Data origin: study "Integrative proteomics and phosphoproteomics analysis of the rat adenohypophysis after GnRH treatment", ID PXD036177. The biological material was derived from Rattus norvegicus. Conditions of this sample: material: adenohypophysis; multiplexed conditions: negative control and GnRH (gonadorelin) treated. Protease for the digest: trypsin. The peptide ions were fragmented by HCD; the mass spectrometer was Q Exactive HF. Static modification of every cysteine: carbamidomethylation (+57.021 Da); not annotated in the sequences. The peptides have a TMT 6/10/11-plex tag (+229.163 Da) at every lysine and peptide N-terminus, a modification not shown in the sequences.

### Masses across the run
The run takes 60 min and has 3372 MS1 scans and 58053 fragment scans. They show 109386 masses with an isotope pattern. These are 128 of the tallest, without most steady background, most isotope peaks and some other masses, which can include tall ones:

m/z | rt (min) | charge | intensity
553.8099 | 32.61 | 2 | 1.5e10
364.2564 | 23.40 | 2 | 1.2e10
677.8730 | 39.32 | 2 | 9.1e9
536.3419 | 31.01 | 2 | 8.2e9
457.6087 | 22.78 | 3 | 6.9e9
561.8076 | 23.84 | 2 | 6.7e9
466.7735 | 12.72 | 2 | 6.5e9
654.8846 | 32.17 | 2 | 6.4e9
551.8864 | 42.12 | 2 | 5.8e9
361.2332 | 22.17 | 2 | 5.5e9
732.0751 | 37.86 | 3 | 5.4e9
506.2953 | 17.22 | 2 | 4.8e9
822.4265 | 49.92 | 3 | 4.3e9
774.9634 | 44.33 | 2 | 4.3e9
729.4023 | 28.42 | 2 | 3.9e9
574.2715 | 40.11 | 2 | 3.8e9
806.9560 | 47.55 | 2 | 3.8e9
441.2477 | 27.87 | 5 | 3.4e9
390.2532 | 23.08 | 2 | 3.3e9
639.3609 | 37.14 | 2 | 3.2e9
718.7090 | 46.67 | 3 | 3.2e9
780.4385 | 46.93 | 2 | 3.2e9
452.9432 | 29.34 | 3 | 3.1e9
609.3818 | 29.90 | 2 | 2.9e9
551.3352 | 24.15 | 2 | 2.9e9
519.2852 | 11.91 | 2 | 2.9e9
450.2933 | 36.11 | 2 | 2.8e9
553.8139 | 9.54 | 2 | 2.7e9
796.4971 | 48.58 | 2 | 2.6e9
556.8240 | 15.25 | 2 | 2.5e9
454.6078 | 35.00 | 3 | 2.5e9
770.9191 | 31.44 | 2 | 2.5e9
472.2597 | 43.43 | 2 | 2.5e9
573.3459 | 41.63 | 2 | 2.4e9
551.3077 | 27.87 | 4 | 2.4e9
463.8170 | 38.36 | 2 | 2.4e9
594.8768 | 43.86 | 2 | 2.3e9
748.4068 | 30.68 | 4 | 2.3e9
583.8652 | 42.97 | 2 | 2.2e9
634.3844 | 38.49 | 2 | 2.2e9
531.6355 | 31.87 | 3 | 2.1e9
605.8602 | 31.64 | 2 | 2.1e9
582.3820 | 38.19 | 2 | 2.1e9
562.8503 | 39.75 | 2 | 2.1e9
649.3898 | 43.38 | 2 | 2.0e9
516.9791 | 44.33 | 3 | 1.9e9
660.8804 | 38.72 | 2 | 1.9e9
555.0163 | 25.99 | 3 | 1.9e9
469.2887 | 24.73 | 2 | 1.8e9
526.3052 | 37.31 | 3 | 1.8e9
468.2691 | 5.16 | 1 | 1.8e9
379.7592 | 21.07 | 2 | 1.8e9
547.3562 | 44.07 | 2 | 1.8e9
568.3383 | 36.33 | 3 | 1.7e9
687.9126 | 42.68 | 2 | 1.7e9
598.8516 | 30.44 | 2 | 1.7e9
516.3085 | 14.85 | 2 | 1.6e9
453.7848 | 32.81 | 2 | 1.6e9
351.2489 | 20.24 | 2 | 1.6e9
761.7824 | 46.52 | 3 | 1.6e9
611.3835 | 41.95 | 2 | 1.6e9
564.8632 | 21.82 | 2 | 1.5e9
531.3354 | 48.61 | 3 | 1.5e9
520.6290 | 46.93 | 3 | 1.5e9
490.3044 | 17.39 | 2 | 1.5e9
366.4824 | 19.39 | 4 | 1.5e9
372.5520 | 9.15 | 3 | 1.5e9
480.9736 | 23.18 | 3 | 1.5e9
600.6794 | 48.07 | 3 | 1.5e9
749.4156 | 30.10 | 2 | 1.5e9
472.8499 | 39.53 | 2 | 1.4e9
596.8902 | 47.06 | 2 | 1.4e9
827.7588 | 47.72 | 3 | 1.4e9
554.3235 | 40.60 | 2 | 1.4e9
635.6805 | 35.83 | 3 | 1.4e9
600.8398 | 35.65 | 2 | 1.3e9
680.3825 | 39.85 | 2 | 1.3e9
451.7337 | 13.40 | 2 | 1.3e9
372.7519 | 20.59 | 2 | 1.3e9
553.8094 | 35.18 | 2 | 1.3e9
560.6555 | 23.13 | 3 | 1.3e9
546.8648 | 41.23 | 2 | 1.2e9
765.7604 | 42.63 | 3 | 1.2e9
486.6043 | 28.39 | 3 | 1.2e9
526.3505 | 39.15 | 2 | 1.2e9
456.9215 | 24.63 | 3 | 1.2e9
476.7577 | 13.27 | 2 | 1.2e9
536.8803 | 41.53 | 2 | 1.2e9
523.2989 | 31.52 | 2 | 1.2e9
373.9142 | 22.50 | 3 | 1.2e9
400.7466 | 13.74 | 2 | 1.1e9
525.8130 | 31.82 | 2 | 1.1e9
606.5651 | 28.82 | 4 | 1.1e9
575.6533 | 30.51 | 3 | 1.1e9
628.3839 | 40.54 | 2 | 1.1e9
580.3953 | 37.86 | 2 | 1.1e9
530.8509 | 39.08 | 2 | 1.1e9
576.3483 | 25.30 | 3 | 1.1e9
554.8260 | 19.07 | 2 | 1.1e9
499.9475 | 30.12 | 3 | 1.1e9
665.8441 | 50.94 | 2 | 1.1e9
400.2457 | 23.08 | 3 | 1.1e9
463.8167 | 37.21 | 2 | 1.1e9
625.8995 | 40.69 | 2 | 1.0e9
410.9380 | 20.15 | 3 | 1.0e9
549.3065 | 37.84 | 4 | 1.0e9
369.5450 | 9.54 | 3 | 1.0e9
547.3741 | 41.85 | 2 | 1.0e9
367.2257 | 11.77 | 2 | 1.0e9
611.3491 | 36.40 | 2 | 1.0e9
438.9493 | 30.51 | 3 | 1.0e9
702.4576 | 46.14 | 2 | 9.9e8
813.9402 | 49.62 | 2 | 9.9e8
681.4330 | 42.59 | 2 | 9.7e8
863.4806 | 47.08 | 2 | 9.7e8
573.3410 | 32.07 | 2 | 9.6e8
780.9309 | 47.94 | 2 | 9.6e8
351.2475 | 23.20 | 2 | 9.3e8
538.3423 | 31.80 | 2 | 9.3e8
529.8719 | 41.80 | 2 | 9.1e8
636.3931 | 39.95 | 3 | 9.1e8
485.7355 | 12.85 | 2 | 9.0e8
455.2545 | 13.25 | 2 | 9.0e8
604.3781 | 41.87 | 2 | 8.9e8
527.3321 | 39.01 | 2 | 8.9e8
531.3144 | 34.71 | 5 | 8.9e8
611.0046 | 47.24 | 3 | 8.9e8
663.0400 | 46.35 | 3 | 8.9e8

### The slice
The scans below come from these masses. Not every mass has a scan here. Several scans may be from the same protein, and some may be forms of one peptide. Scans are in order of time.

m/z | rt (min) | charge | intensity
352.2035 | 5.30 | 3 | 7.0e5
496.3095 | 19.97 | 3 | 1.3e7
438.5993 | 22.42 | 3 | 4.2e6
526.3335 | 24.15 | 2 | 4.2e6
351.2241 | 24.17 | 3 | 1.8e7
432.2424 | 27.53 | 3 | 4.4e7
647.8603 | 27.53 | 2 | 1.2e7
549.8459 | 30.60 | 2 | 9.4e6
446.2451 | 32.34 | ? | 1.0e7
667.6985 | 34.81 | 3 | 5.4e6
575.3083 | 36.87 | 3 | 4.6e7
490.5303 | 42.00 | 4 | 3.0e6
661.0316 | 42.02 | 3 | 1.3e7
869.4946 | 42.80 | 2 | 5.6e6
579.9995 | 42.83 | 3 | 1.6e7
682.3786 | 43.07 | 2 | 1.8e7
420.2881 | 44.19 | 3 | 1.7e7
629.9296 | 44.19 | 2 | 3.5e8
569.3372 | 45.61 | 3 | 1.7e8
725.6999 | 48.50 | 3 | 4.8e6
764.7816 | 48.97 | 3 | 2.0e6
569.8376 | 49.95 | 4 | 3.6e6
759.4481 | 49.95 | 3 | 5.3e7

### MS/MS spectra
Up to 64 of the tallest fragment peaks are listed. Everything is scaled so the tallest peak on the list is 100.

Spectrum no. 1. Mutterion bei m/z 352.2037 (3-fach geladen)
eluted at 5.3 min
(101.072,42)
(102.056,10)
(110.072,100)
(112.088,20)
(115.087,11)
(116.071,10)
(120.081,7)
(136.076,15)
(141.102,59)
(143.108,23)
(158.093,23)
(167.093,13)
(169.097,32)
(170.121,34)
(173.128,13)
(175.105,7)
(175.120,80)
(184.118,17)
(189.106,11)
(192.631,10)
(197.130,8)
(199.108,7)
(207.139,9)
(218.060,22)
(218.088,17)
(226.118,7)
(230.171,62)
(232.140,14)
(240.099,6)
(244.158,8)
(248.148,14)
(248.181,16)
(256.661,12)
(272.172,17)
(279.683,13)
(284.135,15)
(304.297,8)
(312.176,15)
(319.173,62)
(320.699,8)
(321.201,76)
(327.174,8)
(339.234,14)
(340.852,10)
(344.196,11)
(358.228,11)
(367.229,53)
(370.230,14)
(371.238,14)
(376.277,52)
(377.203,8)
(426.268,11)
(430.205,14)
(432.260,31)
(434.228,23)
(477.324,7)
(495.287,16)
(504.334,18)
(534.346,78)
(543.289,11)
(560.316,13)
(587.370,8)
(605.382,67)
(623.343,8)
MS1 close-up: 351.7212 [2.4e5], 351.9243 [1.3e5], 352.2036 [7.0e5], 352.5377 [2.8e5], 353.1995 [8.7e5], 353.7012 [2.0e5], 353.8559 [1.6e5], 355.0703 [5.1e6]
Fragment matches:
175.12 y1 +R
232.14 y2 +G
319.17 y3 +S
432.26 y4 +I
560.32 y5 +Q
367.23 b1 +H
184.12 b1++
495.29 b2 +Q
248.15 b2++
623.34 b3 +Q
312.18 b3++
158.09 y1-NH3
543.29 y5-NH3
339.23 a1
101.07 imm Q
110.07 imm H
112.09 imm R-NH3
230.17 whole tag
Best match: HQQISGR, secure, 99%
Protein: Intersectin 2 (Itsn2, A0A8I6A8K6)

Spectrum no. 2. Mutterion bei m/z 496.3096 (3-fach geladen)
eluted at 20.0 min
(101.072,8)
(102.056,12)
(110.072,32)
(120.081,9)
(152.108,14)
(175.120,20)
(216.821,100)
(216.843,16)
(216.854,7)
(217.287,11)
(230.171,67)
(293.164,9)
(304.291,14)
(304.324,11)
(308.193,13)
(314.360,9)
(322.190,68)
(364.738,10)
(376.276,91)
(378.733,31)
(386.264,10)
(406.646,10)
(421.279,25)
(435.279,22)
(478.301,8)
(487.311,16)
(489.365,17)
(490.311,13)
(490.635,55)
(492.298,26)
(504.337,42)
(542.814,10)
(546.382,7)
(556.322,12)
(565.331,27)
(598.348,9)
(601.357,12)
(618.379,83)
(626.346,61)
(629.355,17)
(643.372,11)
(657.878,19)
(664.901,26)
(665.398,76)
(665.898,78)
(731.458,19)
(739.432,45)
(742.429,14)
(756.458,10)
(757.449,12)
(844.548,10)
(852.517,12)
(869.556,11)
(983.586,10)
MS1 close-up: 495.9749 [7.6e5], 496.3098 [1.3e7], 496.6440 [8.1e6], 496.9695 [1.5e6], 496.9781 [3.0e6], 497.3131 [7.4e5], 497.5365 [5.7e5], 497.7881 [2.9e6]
Fragment matches:
376.28 y1 +K
504.34 y2 +Q
618.38 y3 +N
731.46 y4 +L
844.55 y5 +L
643.37 b3 +RQE
322.19 b3++
756.46 b4 +L
378.73 b4++
869.56 b5 +L
435.28 b5++
983.59 b6 +N
492.30 b6++
556.32 b7++ +Q
487.31 y2-NH3
601.36 y3-NH3
478.30 y6-H2O++
542.81 y7-NH3++
626.35 b3-NH3
739.43 b4-NH3
852.52 b5-NH3
490.31 prec-H2O+++
490.64 prec-NH3+++
101.07 imm Q
102.06 imm E
230.17 whole tag
Best match: RQELLNQK, secure, 99%
Protein: Intersectin 2 (Itsn2, A0A8I6A8K6)

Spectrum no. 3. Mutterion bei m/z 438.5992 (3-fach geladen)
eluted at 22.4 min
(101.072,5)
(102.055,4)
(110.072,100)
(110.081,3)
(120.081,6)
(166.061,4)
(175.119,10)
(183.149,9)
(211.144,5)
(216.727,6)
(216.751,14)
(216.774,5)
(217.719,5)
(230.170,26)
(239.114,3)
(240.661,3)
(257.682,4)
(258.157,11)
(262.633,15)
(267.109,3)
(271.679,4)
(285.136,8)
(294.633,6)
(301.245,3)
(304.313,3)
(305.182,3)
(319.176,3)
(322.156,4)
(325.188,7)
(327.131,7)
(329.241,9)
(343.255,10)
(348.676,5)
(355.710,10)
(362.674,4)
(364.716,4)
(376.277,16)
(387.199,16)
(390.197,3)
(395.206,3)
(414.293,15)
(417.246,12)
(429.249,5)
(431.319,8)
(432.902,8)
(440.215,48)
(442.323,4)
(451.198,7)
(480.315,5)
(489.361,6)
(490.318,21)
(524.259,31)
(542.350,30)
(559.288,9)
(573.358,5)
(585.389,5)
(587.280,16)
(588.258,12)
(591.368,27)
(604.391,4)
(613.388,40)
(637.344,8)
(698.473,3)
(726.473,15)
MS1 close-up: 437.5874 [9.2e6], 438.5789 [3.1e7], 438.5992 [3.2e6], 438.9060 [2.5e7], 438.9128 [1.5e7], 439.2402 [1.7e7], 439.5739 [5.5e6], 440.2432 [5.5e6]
Fragment matches:
376.28 y1 +K
489.36 y2 +L
604.39 y3 +N(+0.98)
343.26 b1 +I
480.32 b2 +H
240.66 b2++
305.18 b3++ +E
355.71 b4++ +T
102.06 imm E
110.07 imm H
230.17 whole tag
Best match: IHETN(+0.98)LK, favoured, 65% / none of these, outside chance, 35%
Protein: Aconitate hydratase, mitochondrial (Aco2, Q9ER34), if the peptide is right

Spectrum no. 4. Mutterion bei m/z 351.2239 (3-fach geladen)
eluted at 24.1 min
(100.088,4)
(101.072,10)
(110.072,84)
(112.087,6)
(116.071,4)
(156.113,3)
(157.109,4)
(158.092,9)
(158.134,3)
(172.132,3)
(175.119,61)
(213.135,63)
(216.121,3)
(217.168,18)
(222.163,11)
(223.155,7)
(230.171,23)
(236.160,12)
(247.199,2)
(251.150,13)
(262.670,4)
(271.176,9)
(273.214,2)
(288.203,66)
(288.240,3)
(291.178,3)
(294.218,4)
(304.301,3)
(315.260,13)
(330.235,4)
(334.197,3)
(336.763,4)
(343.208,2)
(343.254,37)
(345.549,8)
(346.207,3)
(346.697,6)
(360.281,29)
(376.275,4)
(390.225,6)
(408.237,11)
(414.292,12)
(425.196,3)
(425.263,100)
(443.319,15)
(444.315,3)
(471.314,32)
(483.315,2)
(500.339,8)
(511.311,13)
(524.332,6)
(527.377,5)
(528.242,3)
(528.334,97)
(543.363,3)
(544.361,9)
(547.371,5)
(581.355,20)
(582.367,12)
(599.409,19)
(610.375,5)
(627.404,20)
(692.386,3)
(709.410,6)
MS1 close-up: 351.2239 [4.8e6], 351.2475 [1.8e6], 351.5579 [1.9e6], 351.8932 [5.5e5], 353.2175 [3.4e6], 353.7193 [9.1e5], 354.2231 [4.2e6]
Fragment matches:
175.12 y1 +R
288.20 y2 +L
425.26 y3 +H
213.14 y3++
524.33 y4 +V
262.67 y4++
581.36 y5 +G
291.18 y5++
709.41 y6 +Q
343.25 b1 +L
471.31 b2 +Q
528.33 b3 +G
627.40 b4 +V
157.11 y1-H2O
158.09 y1-NH3
271.18 y2-NH3
408.24 y3-NH3
692.39 y6-NH3
346.70 y6-NH3++
511.31 b3-NH3
610.38 b4-NH3
315.26 a1
443.32 a2
500.34 a3
599.41 a4
345.55 prec-NH3+++
223.16 int(HL-CO)
251.15 int(HL)
101.07 imm Q
110.07 imm H
112.09 imm R-NH3
230.17 whole tag
Best match: LQGVHLR, secure, 99%
Protein: Transmembrane protein 231 (Tmem231, Q5FVM1)

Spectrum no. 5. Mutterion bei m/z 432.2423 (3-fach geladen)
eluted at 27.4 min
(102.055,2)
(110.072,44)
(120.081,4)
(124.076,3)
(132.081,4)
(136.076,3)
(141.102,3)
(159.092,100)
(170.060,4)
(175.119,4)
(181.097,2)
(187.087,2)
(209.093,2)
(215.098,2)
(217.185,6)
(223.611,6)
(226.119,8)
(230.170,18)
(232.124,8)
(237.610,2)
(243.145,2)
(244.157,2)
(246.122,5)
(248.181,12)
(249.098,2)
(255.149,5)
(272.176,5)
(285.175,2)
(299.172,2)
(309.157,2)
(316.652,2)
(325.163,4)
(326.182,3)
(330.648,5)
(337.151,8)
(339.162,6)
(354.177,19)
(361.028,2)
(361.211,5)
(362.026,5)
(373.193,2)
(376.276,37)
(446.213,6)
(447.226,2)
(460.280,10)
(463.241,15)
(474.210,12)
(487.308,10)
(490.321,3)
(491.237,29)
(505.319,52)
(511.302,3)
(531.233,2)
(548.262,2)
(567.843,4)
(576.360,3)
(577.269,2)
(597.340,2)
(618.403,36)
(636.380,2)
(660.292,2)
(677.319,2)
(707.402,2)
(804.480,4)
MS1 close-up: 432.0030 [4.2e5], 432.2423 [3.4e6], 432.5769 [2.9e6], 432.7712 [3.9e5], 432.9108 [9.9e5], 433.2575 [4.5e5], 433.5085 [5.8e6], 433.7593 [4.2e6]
Fragment matches:
376.28 y1 +K
505.32 y2 +E
618.40 y3 +L
677.32 b4
487.31 y2-H2O
244.16 y2-H2O++
660.29 b4-NH3
102.06 imm E
230.17 whole tag
Best match: GNM(+15.99)ELEK, probable, 90%
Protein: Intersectin 2 (Itsn2, A0A8I6A8K6)

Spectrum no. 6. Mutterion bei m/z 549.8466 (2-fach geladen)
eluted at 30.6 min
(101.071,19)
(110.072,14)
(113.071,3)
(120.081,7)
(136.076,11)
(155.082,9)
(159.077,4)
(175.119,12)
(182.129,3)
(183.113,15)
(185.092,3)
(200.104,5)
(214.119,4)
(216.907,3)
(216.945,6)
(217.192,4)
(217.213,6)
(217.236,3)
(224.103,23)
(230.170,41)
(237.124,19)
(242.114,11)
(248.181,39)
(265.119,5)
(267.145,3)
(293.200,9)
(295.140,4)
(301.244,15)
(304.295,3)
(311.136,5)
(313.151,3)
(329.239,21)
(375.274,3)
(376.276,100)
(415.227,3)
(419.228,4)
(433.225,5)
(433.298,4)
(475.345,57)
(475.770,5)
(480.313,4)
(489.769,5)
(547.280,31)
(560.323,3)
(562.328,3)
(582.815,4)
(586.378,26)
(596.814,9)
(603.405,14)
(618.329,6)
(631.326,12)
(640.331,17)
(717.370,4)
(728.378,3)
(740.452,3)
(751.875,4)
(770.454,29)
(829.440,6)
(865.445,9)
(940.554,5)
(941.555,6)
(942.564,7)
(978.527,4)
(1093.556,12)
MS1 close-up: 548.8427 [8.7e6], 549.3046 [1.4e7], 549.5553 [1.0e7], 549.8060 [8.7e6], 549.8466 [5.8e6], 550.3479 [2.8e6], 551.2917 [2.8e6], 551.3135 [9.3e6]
Fragment matches:
175.12 y1 +R
770.45 y8
329.24 b1 +V
740.45 b6
301.24 a1
230.17 whole tag
Best match: VPAGVSLAR, probable, 90%
Protein: Polypeptide N-acetylgalactosaminyltransferase 10 (Galnt10, Q925R7)
Likely also present: TYFSHIDVSPGSAQVK/4 at m/z 549.31, with y1 376.28, y2 475.35, y3 603.41, b4 728.38, b5 865.45, b6 978.53, b7 1093.56

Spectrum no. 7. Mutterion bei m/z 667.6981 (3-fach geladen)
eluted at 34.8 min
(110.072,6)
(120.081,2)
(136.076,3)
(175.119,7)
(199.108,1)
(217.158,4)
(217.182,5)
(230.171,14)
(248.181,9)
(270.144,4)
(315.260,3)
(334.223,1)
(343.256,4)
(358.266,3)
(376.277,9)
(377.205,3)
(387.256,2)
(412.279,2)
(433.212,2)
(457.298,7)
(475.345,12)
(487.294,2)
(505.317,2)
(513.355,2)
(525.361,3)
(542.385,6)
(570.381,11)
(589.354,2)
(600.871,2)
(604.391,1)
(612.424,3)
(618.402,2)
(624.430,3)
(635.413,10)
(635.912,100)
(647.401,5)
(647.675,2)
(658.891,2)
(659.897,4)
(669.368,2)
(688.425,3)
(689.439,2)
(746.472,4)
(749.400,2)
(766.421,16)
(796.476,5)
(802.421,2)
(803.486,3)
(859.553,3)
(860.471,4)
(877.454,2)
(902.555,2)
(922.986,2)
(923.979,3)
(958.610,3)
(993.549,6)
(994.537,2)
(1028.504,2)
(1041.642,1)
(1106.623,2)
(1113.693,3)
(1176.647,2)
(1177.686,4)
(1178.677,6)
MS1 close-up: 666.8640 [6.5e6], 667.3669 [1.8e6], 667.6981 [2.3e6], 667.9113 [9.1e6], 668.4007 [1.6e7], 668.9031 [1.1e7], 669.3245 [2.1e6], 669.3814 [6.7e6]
Fragment matches: nothing assigned
Best match: unassigned

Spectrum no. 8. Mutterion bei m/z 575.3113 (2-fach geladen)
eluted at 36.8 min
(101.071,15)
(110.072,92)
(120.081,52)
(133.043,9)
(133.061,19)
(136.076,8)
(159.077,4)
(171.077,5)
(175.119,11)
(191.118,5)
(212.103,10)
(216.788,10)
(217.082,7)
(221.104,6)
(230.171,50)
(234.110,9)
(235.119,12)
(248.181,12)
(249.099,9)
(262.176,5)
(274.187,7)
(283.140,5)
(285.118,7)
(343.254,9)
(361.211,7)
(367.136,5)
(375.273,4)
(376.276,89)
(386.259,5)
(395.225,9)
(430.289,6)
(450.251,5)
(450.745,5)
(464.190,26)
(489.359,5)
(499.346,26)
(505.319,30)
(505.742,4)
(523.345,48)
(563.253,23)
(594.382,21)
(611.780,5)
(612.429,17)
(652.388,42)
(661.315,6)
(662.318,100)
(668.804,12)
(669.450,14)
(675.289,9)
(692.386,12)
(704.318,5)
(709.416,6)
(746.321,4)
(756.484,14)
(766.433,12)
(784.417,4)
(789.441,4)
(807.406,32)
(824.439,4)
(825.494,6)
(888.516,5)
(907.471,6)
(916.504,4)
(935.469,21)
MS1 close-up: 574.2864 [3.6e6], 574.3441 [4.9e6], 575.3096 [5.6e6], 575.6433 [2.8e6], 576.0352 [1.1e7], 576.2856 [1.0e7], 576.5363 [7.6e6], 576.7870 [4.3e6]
Fragment matches:
133.06 y1 +N
234.11 y2 +T
386.26 b2 +VG
499.35 b3 +L
612.43 b4 +I
669.45 b5 +G
756.48 b6 +S
916.50 b7 +C
217.08 y2-NH3
888.52 a7
133.04 imm C(cam)
230.17 whole tag
Best match: VGLIGSCTN, probable, 90%
Protein: Aconitate hydratase, mitochondrial (Aco2, Q9ER34)

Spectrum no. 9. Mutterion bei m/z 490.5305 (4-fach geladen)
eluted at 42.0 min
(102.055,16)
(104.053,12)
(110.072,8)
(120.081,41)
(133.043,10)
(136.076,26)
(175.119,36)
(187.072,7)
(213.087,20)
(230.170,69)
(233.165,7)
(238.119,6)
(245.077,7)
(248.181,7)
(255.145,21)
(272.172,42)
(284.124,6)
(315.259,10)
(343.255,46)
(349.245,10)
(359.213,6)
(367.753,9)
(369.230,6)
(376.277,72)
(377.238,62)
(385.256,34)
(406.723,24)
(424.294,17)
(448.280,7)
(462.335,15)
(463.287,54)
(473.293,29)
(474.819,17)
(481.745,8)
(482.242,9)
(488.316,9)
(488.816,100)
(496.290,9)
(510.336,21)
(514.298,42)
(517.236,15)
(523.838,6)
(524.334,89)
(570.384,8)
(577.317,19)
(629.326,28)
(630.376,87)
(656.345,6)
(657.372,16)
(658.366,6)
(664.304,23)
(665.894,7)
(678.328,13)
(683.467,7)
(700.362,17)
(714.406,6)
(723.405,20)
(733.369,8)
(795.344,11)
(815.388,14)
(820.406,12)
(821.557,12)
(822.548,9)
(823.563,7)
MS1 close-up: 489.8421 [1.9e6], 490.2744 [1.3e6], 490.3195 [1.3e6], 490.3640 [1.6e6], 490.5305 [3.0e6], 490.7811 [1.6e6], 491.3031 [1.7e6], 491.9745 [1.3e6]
Fragment matches:
175.12 y1 +R
272.17 y2 +P
385.26 y3 +L
514.30 y4 +E
629.33 y5 +D
700.36 y6 +A
815.39 y7 +D
377.24 b1 +F
367.75 b2++ +K
424.29 b3++ +L
488.82 b4++ +E
524.33 b5++ +A
630.38 b7++ +PD
665.89 b8++ +A
723.41 b9++ +D
255.15 y2-NH3
496.29 y4-H2O
714.41 b9-H2O++
349.25 a1
187.07 int(DA)
213.09 int(PD)
245.08 int(DE)
284.12 int(APD)
102.06 imm E
120.08 imm F
230.17 whole tag
Best match: FKLEAPDADELPR, secure, 99%
Protein: Aconitate hydratase, mitochondrial (Aco2, Q9ER34)

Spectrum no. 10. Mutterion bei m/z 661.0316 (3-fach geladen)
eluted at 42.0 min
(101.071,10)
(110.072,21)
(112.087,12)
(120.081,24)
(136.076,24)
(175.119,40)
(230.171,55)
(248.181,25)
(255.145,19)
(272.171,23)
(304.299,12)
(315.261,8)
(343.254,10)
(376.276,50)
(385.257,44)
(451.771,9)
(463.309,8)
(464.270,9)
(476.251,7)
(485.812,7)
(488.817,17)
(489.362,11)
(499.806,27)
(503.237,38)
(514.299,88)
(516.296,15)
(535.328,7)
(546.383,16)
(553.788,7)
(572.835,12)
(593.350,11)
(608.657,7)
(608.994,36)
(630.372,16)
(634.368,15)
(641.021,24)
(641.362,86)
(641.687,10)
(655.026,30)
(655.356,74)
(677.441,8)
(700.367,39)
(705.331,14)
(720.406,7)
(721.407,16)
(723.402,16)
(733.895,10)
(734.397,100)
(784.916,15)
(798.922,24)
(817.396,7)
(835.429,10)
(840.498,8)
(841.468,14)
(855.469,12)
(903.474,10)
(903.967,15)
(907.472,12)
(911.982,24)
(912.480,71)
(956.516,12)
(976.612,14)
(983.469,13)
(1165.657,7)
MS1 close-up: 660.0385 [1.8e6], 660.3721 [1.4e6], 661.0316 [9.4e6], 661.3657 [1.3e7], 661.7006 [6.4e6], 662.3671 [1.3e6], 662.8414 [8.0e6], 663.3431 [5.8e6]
Against scan 9, the neutral mass is about 21.98 Da heavier. Recurring here: that scan's b4++, y1, y2, y3, y4 and y6. Moved by the same mass, divided by the ion's charge: that scan's b7++ to 641.36, b9++ to 734.40.
Fragment matches:
175.12 y1 +R
272.17 y2 +P
385.26 y3 +L
514.30 y4 +E
700.37 y6 +AD
503.24 y9++ +APD(+21.98)
976.61 b4
488.82 b4++
641.36 b7++ +APD(+21.98)
734.40 b9++ +AD
798.92 b10++ +E
855.47 b11++ +L
255.15 y2-NH3
655.03 prec-H2O+++
655.36 prec-NH3+++
112.09 imm R-NH3
120.08 imm F
230.17 whole tag
Best match: FKLEAPDADELPR plus a sodium ion in place of a proton (+21.982 Da), site not determined, probable, 90%
Protein: Aconitate hydratase, mitochondrial (Aco2, Q9ER34)

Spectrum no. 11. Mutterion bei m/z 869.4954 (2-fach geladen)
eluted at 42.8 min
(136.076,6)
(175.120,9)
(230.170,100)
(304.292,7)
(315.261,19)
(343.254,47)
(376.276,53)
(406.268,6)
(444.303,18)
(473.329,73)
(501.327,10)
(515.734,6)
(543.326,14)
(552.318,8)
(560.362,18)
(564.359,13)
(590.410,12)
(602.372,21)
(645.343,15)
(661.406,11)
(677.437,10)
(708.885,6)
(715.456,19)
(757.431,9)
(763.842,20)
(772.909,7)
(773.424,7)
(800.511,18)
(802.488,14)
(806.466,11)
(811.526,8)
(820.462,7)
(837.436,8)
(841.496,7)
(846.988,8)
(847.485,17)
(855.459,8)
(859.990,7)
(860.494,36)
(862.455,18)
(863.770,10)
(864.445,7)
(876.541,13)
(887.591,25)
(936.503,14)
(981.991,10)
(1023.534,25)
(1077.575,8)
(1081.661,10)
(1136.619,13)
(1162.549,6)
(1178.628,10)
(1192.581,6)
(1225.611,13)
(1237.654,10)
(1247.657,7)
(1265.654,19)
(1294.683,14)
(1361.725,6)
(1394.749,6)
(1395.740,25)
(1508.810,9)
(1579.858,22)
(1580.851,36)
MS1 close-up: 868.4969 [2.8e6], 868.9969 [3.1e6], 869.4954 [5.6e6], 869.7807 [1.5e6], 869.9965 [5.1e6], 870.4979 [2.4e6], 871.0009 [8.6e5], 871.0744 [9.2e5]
Fragment matches:
376.28 y1 +K
473.33 y2 +P
560.36 y3 +S
661.41 y4 +T
936.50 y6 +GW(+31.99)
1023.53 y7 +S
1136.62 y8 +L
1237.65 y9 +T
1294.68 y10 +G
1395.74 y11 +T
343.25 b1 +L
444.30 b2 +T
501.33 b3 +G
602.37 b4 +T
715.46 b5 +L
802.49 b6 +S
1077.58 b8 +GW(+31.99)
1178.63 b9 +T
1265.65 b10 +S
862.46 y5-NH3
841.50 b7-H2O
1247.66 b10-H2O
315.26 a1
860.49 prec-H2O++
230.17 whole tag
Best match: LTGTLSGW(+31.99)TSPK, probable, 90%
Protein: Aconitate hydratase, mitochondrial (Aco2, Q9ER34)

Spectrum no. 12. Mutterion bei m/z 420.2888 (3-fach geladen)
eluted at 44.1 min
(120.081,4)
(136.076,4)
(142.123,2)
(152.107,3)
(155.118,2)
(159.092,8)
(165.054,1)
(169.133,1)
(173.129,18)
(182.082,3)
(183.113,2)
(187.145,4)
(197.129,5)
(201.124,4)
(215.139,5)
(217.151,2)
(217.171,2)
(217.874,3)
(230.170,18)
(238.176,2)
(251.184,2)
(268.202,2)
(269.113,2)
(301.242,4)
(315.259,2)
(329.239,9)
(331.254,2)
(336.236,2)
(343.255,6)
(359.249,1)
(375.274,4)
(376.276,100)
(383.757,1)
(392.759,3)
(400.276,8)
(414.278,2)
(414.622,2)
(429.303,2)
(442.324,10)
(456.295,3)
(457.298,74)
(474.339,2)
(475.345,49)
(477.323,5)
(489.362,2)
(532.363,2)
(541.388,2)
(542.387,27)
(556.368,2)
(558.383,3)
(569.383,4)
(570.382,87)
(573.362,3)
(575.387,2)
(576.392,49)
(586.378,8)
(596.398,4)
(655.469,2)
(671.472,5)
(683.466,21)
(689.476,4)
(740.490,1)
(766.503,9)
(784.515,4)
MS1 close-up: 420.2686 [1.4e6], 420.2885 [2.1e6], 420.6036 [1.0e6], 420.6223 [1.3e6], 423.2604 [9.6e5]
Fragment matches:
376.28 y1 +K
475.35 y2 +V
238.18 y2++
576.39 y3 +T
689.48 y4 +L
329.24 b1 +V
400.28 b2 +A
457.30 b3 +G
570.38 b4 +I
683.47 b5 +L
784.52 b6 +T
359.25 y1-NH3
558.38 y3-H2O
671.47 y4-H2O
336.24 y4-H2O++
766.50 b6-H2O
301.24 a1
429.30 a3
542.39 a4
655.47 a5
173.13 int(TV-CO)
183.11 int(TV-H2O)
187.15 int(LT-CO)
197.13 int(LT-H2O)
201.12 int(TV)
215.14 int(LT)
230.17 whole tag
Best match: VAGILTVK, secure, 99%
Protein: Aconitate hydratase, mitochondrial (Aco2, Q9ER34)

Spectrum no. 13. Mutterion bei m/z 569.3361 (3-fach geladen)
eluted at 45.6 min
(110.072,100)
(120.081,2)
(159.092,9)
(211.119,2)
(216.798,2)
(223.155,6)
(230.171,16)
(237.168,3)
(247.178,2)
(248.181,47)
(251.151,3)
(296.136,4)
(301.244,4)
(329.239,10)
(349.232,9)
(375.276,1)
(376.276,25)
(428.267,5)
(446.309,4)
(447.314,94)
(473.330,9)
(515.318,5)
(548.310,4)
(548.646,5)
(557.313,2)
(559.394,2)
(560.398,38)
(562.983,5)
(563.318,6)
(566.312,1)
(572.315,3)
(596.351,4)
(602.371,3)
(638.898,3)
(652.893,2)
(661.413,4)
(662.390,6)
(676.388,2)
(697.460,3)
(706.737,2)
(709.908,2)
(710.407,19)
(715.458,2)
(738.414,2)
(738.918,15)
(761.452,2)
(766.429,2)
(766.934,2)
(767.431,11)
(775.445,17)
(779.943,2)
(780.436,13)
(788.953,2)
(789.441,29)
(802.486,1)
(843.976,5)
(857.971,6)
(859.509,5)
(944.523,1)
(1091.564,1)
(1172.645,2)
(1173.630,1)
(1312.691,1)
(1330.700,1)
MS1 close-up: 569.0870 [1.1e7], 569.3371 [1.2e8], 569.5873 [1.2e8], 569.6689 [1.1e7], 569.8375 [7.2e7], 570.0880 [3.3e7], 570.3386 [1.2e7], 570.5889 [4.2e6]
Compared with scan 11, the neutral mass is about 31.99 Da lighter. Recurring here: that scan's b4, b5, b6, y1, y2 and y4.
Fragment matches:
376.28 y1 +K
473.33 y2 +P
237.17 y2++
661.41 y4 +TS
602.37 b4
715.46 b5 +L
802.49 b6 +S
859.51 b7 +G
159.09 imm W
230.17 whole tag
Best match: LTGTLSGWTSPK, probable, 90%
Protein: Aconitate hydratase, mitochondrial (Aco2, Q9ER34)

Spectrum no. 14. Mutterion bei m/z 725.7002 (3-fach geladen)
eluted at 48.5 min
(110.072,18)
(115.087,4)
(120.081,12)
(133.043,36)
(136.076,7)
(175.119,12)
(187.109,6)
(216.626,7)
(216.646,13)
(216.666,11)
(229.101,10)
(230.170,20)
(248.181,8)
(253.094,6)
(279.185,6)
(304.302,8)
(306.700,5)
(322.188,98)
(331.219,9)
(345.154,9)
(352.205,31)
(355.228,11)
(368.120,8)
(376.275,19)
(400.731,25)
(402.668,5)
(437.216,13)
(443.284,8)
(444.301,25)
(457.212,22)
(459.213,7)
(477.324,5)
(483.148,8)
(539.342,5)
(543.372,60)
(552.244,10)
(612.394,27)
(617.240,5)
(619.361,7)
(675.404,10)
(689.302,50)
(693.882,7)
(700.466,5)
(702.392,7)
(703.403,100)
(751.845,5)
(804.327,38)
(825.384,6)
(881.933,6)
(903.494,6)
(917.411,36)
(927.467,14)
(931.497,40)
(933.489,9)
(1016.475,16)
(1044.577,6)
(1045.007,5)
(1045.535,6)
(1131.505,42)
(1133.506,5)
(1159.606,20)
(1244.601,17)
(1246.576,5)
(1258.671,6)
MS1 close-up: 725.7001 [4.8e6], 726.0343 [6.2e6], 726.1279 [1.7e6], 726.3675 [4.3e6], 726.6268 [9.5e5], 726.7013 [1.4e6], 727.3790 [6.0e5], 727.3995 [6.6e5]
Fragment matches:
175.12 y1 +R
322.19 y2 +F
437.22 y3 +D
552.24 y4 +D
689.30 y5 +H
345.15 y5++
804.33 y6 +D
402.67 y6++
917.41 y7 +I
459.21 y7++
1016.48 y8 +V
1131.51 y9 +D
1244.60 y10 +I
331.22 b1 +T
444.30 b2 +I
543.37 b3 +V
703.40 b4 +C
931.50 b6 +PM
1044.58 b7 +I
1159.61 b8 +D
1258.67 b9 +V
927.47 b14++
675.40 a4
229.10 int(PM)
253.09 int(DH)
368.12 int(DHD)
457.21 int(PMID)
483.15 int(DHDD)
110.07 imm H
120.08 imm F
133.04 imm C(cam)
230.17 whole tag
Best match: TIVCPMIDVIDHDDFR, secure, 99%
Protein: Polypeptide N-acetylgalactosaminyltransferase 10 (Galnt10, Q925R7)

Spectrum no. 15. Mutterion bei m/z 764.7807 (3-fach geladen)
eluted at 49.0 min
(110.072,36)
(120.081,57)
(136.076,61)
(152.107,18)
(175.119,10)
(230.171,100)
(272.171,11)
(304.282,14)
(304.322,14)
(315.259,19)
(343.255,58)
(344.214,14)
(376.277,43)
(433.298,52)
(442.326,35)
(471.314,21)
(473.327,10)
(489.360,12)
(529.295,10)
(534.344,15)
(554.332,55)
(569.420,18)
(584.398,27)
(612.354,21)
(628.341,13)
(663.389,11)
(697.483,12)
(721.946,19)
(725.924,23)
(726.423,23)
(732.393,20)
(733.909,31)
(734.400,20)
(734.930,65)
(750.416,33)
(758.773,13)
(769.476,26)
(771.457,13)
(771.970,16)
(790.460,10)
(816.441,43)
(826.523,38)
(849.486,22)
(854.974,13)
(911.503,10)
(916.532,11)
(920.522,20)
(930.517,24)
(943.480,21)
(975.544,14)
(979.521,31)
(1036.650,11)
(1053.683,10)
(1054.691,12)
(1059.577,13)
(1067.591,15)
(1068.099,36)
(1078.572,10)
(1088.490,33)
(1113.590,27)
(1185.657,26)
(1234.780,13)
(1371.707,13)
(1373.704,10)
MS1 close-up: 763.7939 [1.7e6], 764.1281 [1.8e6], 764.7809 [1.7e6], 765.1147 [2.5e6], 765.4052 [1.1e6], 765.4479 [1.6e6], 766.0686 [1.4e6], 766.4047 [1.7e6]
Fragment matches:
376.28 y1 +K
433.30 y2 +G
554.33 y5++ +KW(+15.99)D
733.91 y8++ +PFD
854.97 y10++ +LE
911.50 y11++ +L
975.54 y12++ +Q
343.26 b1 +L
471.31 b2 +Q
584.40 b3 +L
697.48 b4 +L
826.52 b5 +E
1185.66 b8 +PFD
771.97 b9++ +K
930.52 b11++ +W(+15.99)D
732.39 y4-H2O
315.26 a1
758.77 prec-H2O+++
120.08 imm F
230.17 whole tag
Best match: LQLLEPFDKW(+15.99)DGK, favoured, 70% / none of these, outside chance, 30%
Protein: Aconitate hydratase, mitochondrial (Aco2, Q9ER34), if the peptide is right

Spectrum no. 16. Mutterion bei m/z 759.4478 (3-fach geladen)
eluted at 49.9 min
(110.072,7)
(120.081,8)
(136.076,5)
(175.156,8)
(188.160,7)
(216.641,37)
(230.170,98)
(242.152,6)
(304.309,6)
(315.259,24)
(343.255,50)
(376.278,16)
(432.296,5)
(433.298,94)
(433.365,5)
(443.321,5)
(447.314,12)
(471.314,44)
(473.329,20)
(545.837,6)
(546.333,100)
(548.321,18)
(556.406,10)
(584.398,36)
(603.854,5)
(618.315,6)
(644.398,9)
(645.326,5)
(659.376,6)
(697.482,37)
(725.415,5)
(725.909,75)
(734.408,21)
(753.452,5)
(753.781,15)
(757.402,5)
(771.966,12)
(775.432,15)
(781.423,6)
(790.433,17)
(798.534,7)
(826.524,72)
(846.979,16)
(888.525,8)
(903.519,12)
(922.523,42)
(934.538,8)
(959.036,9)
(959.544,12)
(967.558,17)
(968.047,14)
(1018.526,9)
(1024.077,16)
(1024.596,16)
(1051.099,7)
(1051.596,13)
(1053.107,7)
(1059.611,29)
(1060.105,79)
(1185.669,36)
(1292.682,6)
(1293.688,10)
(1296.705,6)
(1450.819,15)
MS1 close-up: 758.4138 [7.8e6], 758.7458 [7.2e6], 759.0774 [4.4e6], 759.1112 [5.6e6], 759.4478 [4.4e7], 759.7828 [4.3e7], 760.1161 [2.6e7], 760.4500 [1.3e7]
Fragment matches:
376.28 y1 +K
433.30 y2 +G
548.32 y3 +D
734.41 y4 +W
546.33 y5++ +K
603.85 y6++ +D
1450.82 y8 +PF
725.91 y8++
790.43 y9++ +E
846.98 y10++ +L
903.52 y11++ +L
967.56 y12++ +Q
343.26 b1 +L
471.31 b2 +Q
584.40 b3 +L
697.48 b4 +L
826.52 b5 +E
1185.67 b8 +PFD
771.97 b9++ +K
922.52 b11++ +WD
781.42 y9-H2O++
959.04 y12-NH3++
315.26 a1
443.32 a2
556.41 a3
798.53 a5
753.45 prec-H2O+++
753.78 prec-NH3+++
242.15 int(QL)
659.38 int(DKW)
1018.53 int(PFDKWD)
120.08 imm F
230.17 whole tag
959.54 y12-NH3++ M+1
Best match: LQLLEPFDKWDGK, secure, 99%
Protein: Aconitate hydratase, mitochondrial (Aco2, Q9ER34)

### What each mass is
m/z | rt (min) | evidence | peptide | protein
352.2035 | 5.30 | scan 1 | HQQISGR | Itsn2
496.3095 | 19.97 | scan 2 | RQELLNQK | Itsn2
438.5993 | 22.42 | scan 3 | IHETN(+0.98)LK (uncertain) | Aco2, if the peptide is right
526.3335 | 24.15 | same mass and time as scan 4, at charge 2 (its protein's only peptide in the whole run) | LQGVHLR | Tmem231 (rests on one peptide)
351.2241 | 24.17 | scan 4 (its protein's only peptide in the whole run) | LQGVHLR | Tmem231 (rests on one peptide)
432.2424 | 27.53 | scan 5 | GNM(+15.99)ELEK | Itsn2
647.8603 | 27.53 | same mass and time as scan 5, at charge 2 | GNM(+15.99)ELEK | Itsn2
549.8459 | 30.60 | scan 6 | VPAGVSLAR | Galnt10
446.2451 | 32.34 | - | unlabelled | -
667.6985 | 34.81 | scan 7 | unlabelled | -
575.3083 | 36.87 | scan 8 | VGLIGSCTN | Aco2
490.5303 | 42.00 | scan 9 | FKLEAPDADELPR | Aco2
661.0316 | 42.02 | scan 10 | FKLEAPDADELPR plus a sodium ion in place of a proton (+21.982 Da), site not determined | Aco2
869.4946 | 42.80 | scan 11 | LTGTLSGW(+31.99)TSPK | Aco2
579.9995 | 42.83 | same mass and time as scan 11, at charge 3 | LTGTLSGW(+31.99)TSPK | Aco2
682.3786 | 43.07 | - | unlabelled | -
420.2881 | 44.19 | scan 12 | VAGILTVK | Aco2
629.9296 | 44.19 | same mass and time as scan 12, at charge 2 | VAGILTVK | Aco2
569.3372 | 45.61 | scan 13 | LTGTLSGWTSPK | Aco2
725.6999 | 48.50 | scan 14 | TIVCPMIDVIDHDDFR | Galnt10
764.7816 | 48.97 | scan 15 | LQLLEPFDKW(+15.99)DGK (uncertain) | Aco2, if the peptide is right
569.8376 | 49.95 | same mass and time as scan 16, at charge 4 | LQLLEPFDKWDGK | Aco2
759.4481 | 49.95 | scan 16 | LQLLEPFDKWDGK | Aco2

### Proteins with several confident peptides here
- Scans 1, 2 and 5: 3 peptides of Intersectin 2 (Itsn2, A0A8I6A8K6). These scans cover residues 375-381, 501-508 and 536-542 of its 1716 residues.
- Scans 6 and 14: 2 peptides of Polypeptide N-acetylgalactosaminyltransferase 10 (Galnt10, Q925R7). These scans cover residues 260-275 and 380-388 of its 603 residues.
- Scans 8, 9, 10, 11, 12, 13 and 16: 5 peptides of Aconitate hydratase, mitochondrial (Aco2, Q9ER34). These scans cover residues 234-245, 251-258, 379-387, 522-534 and 565-577 of its 780 residues. Scans 3 and 15 may belong here too.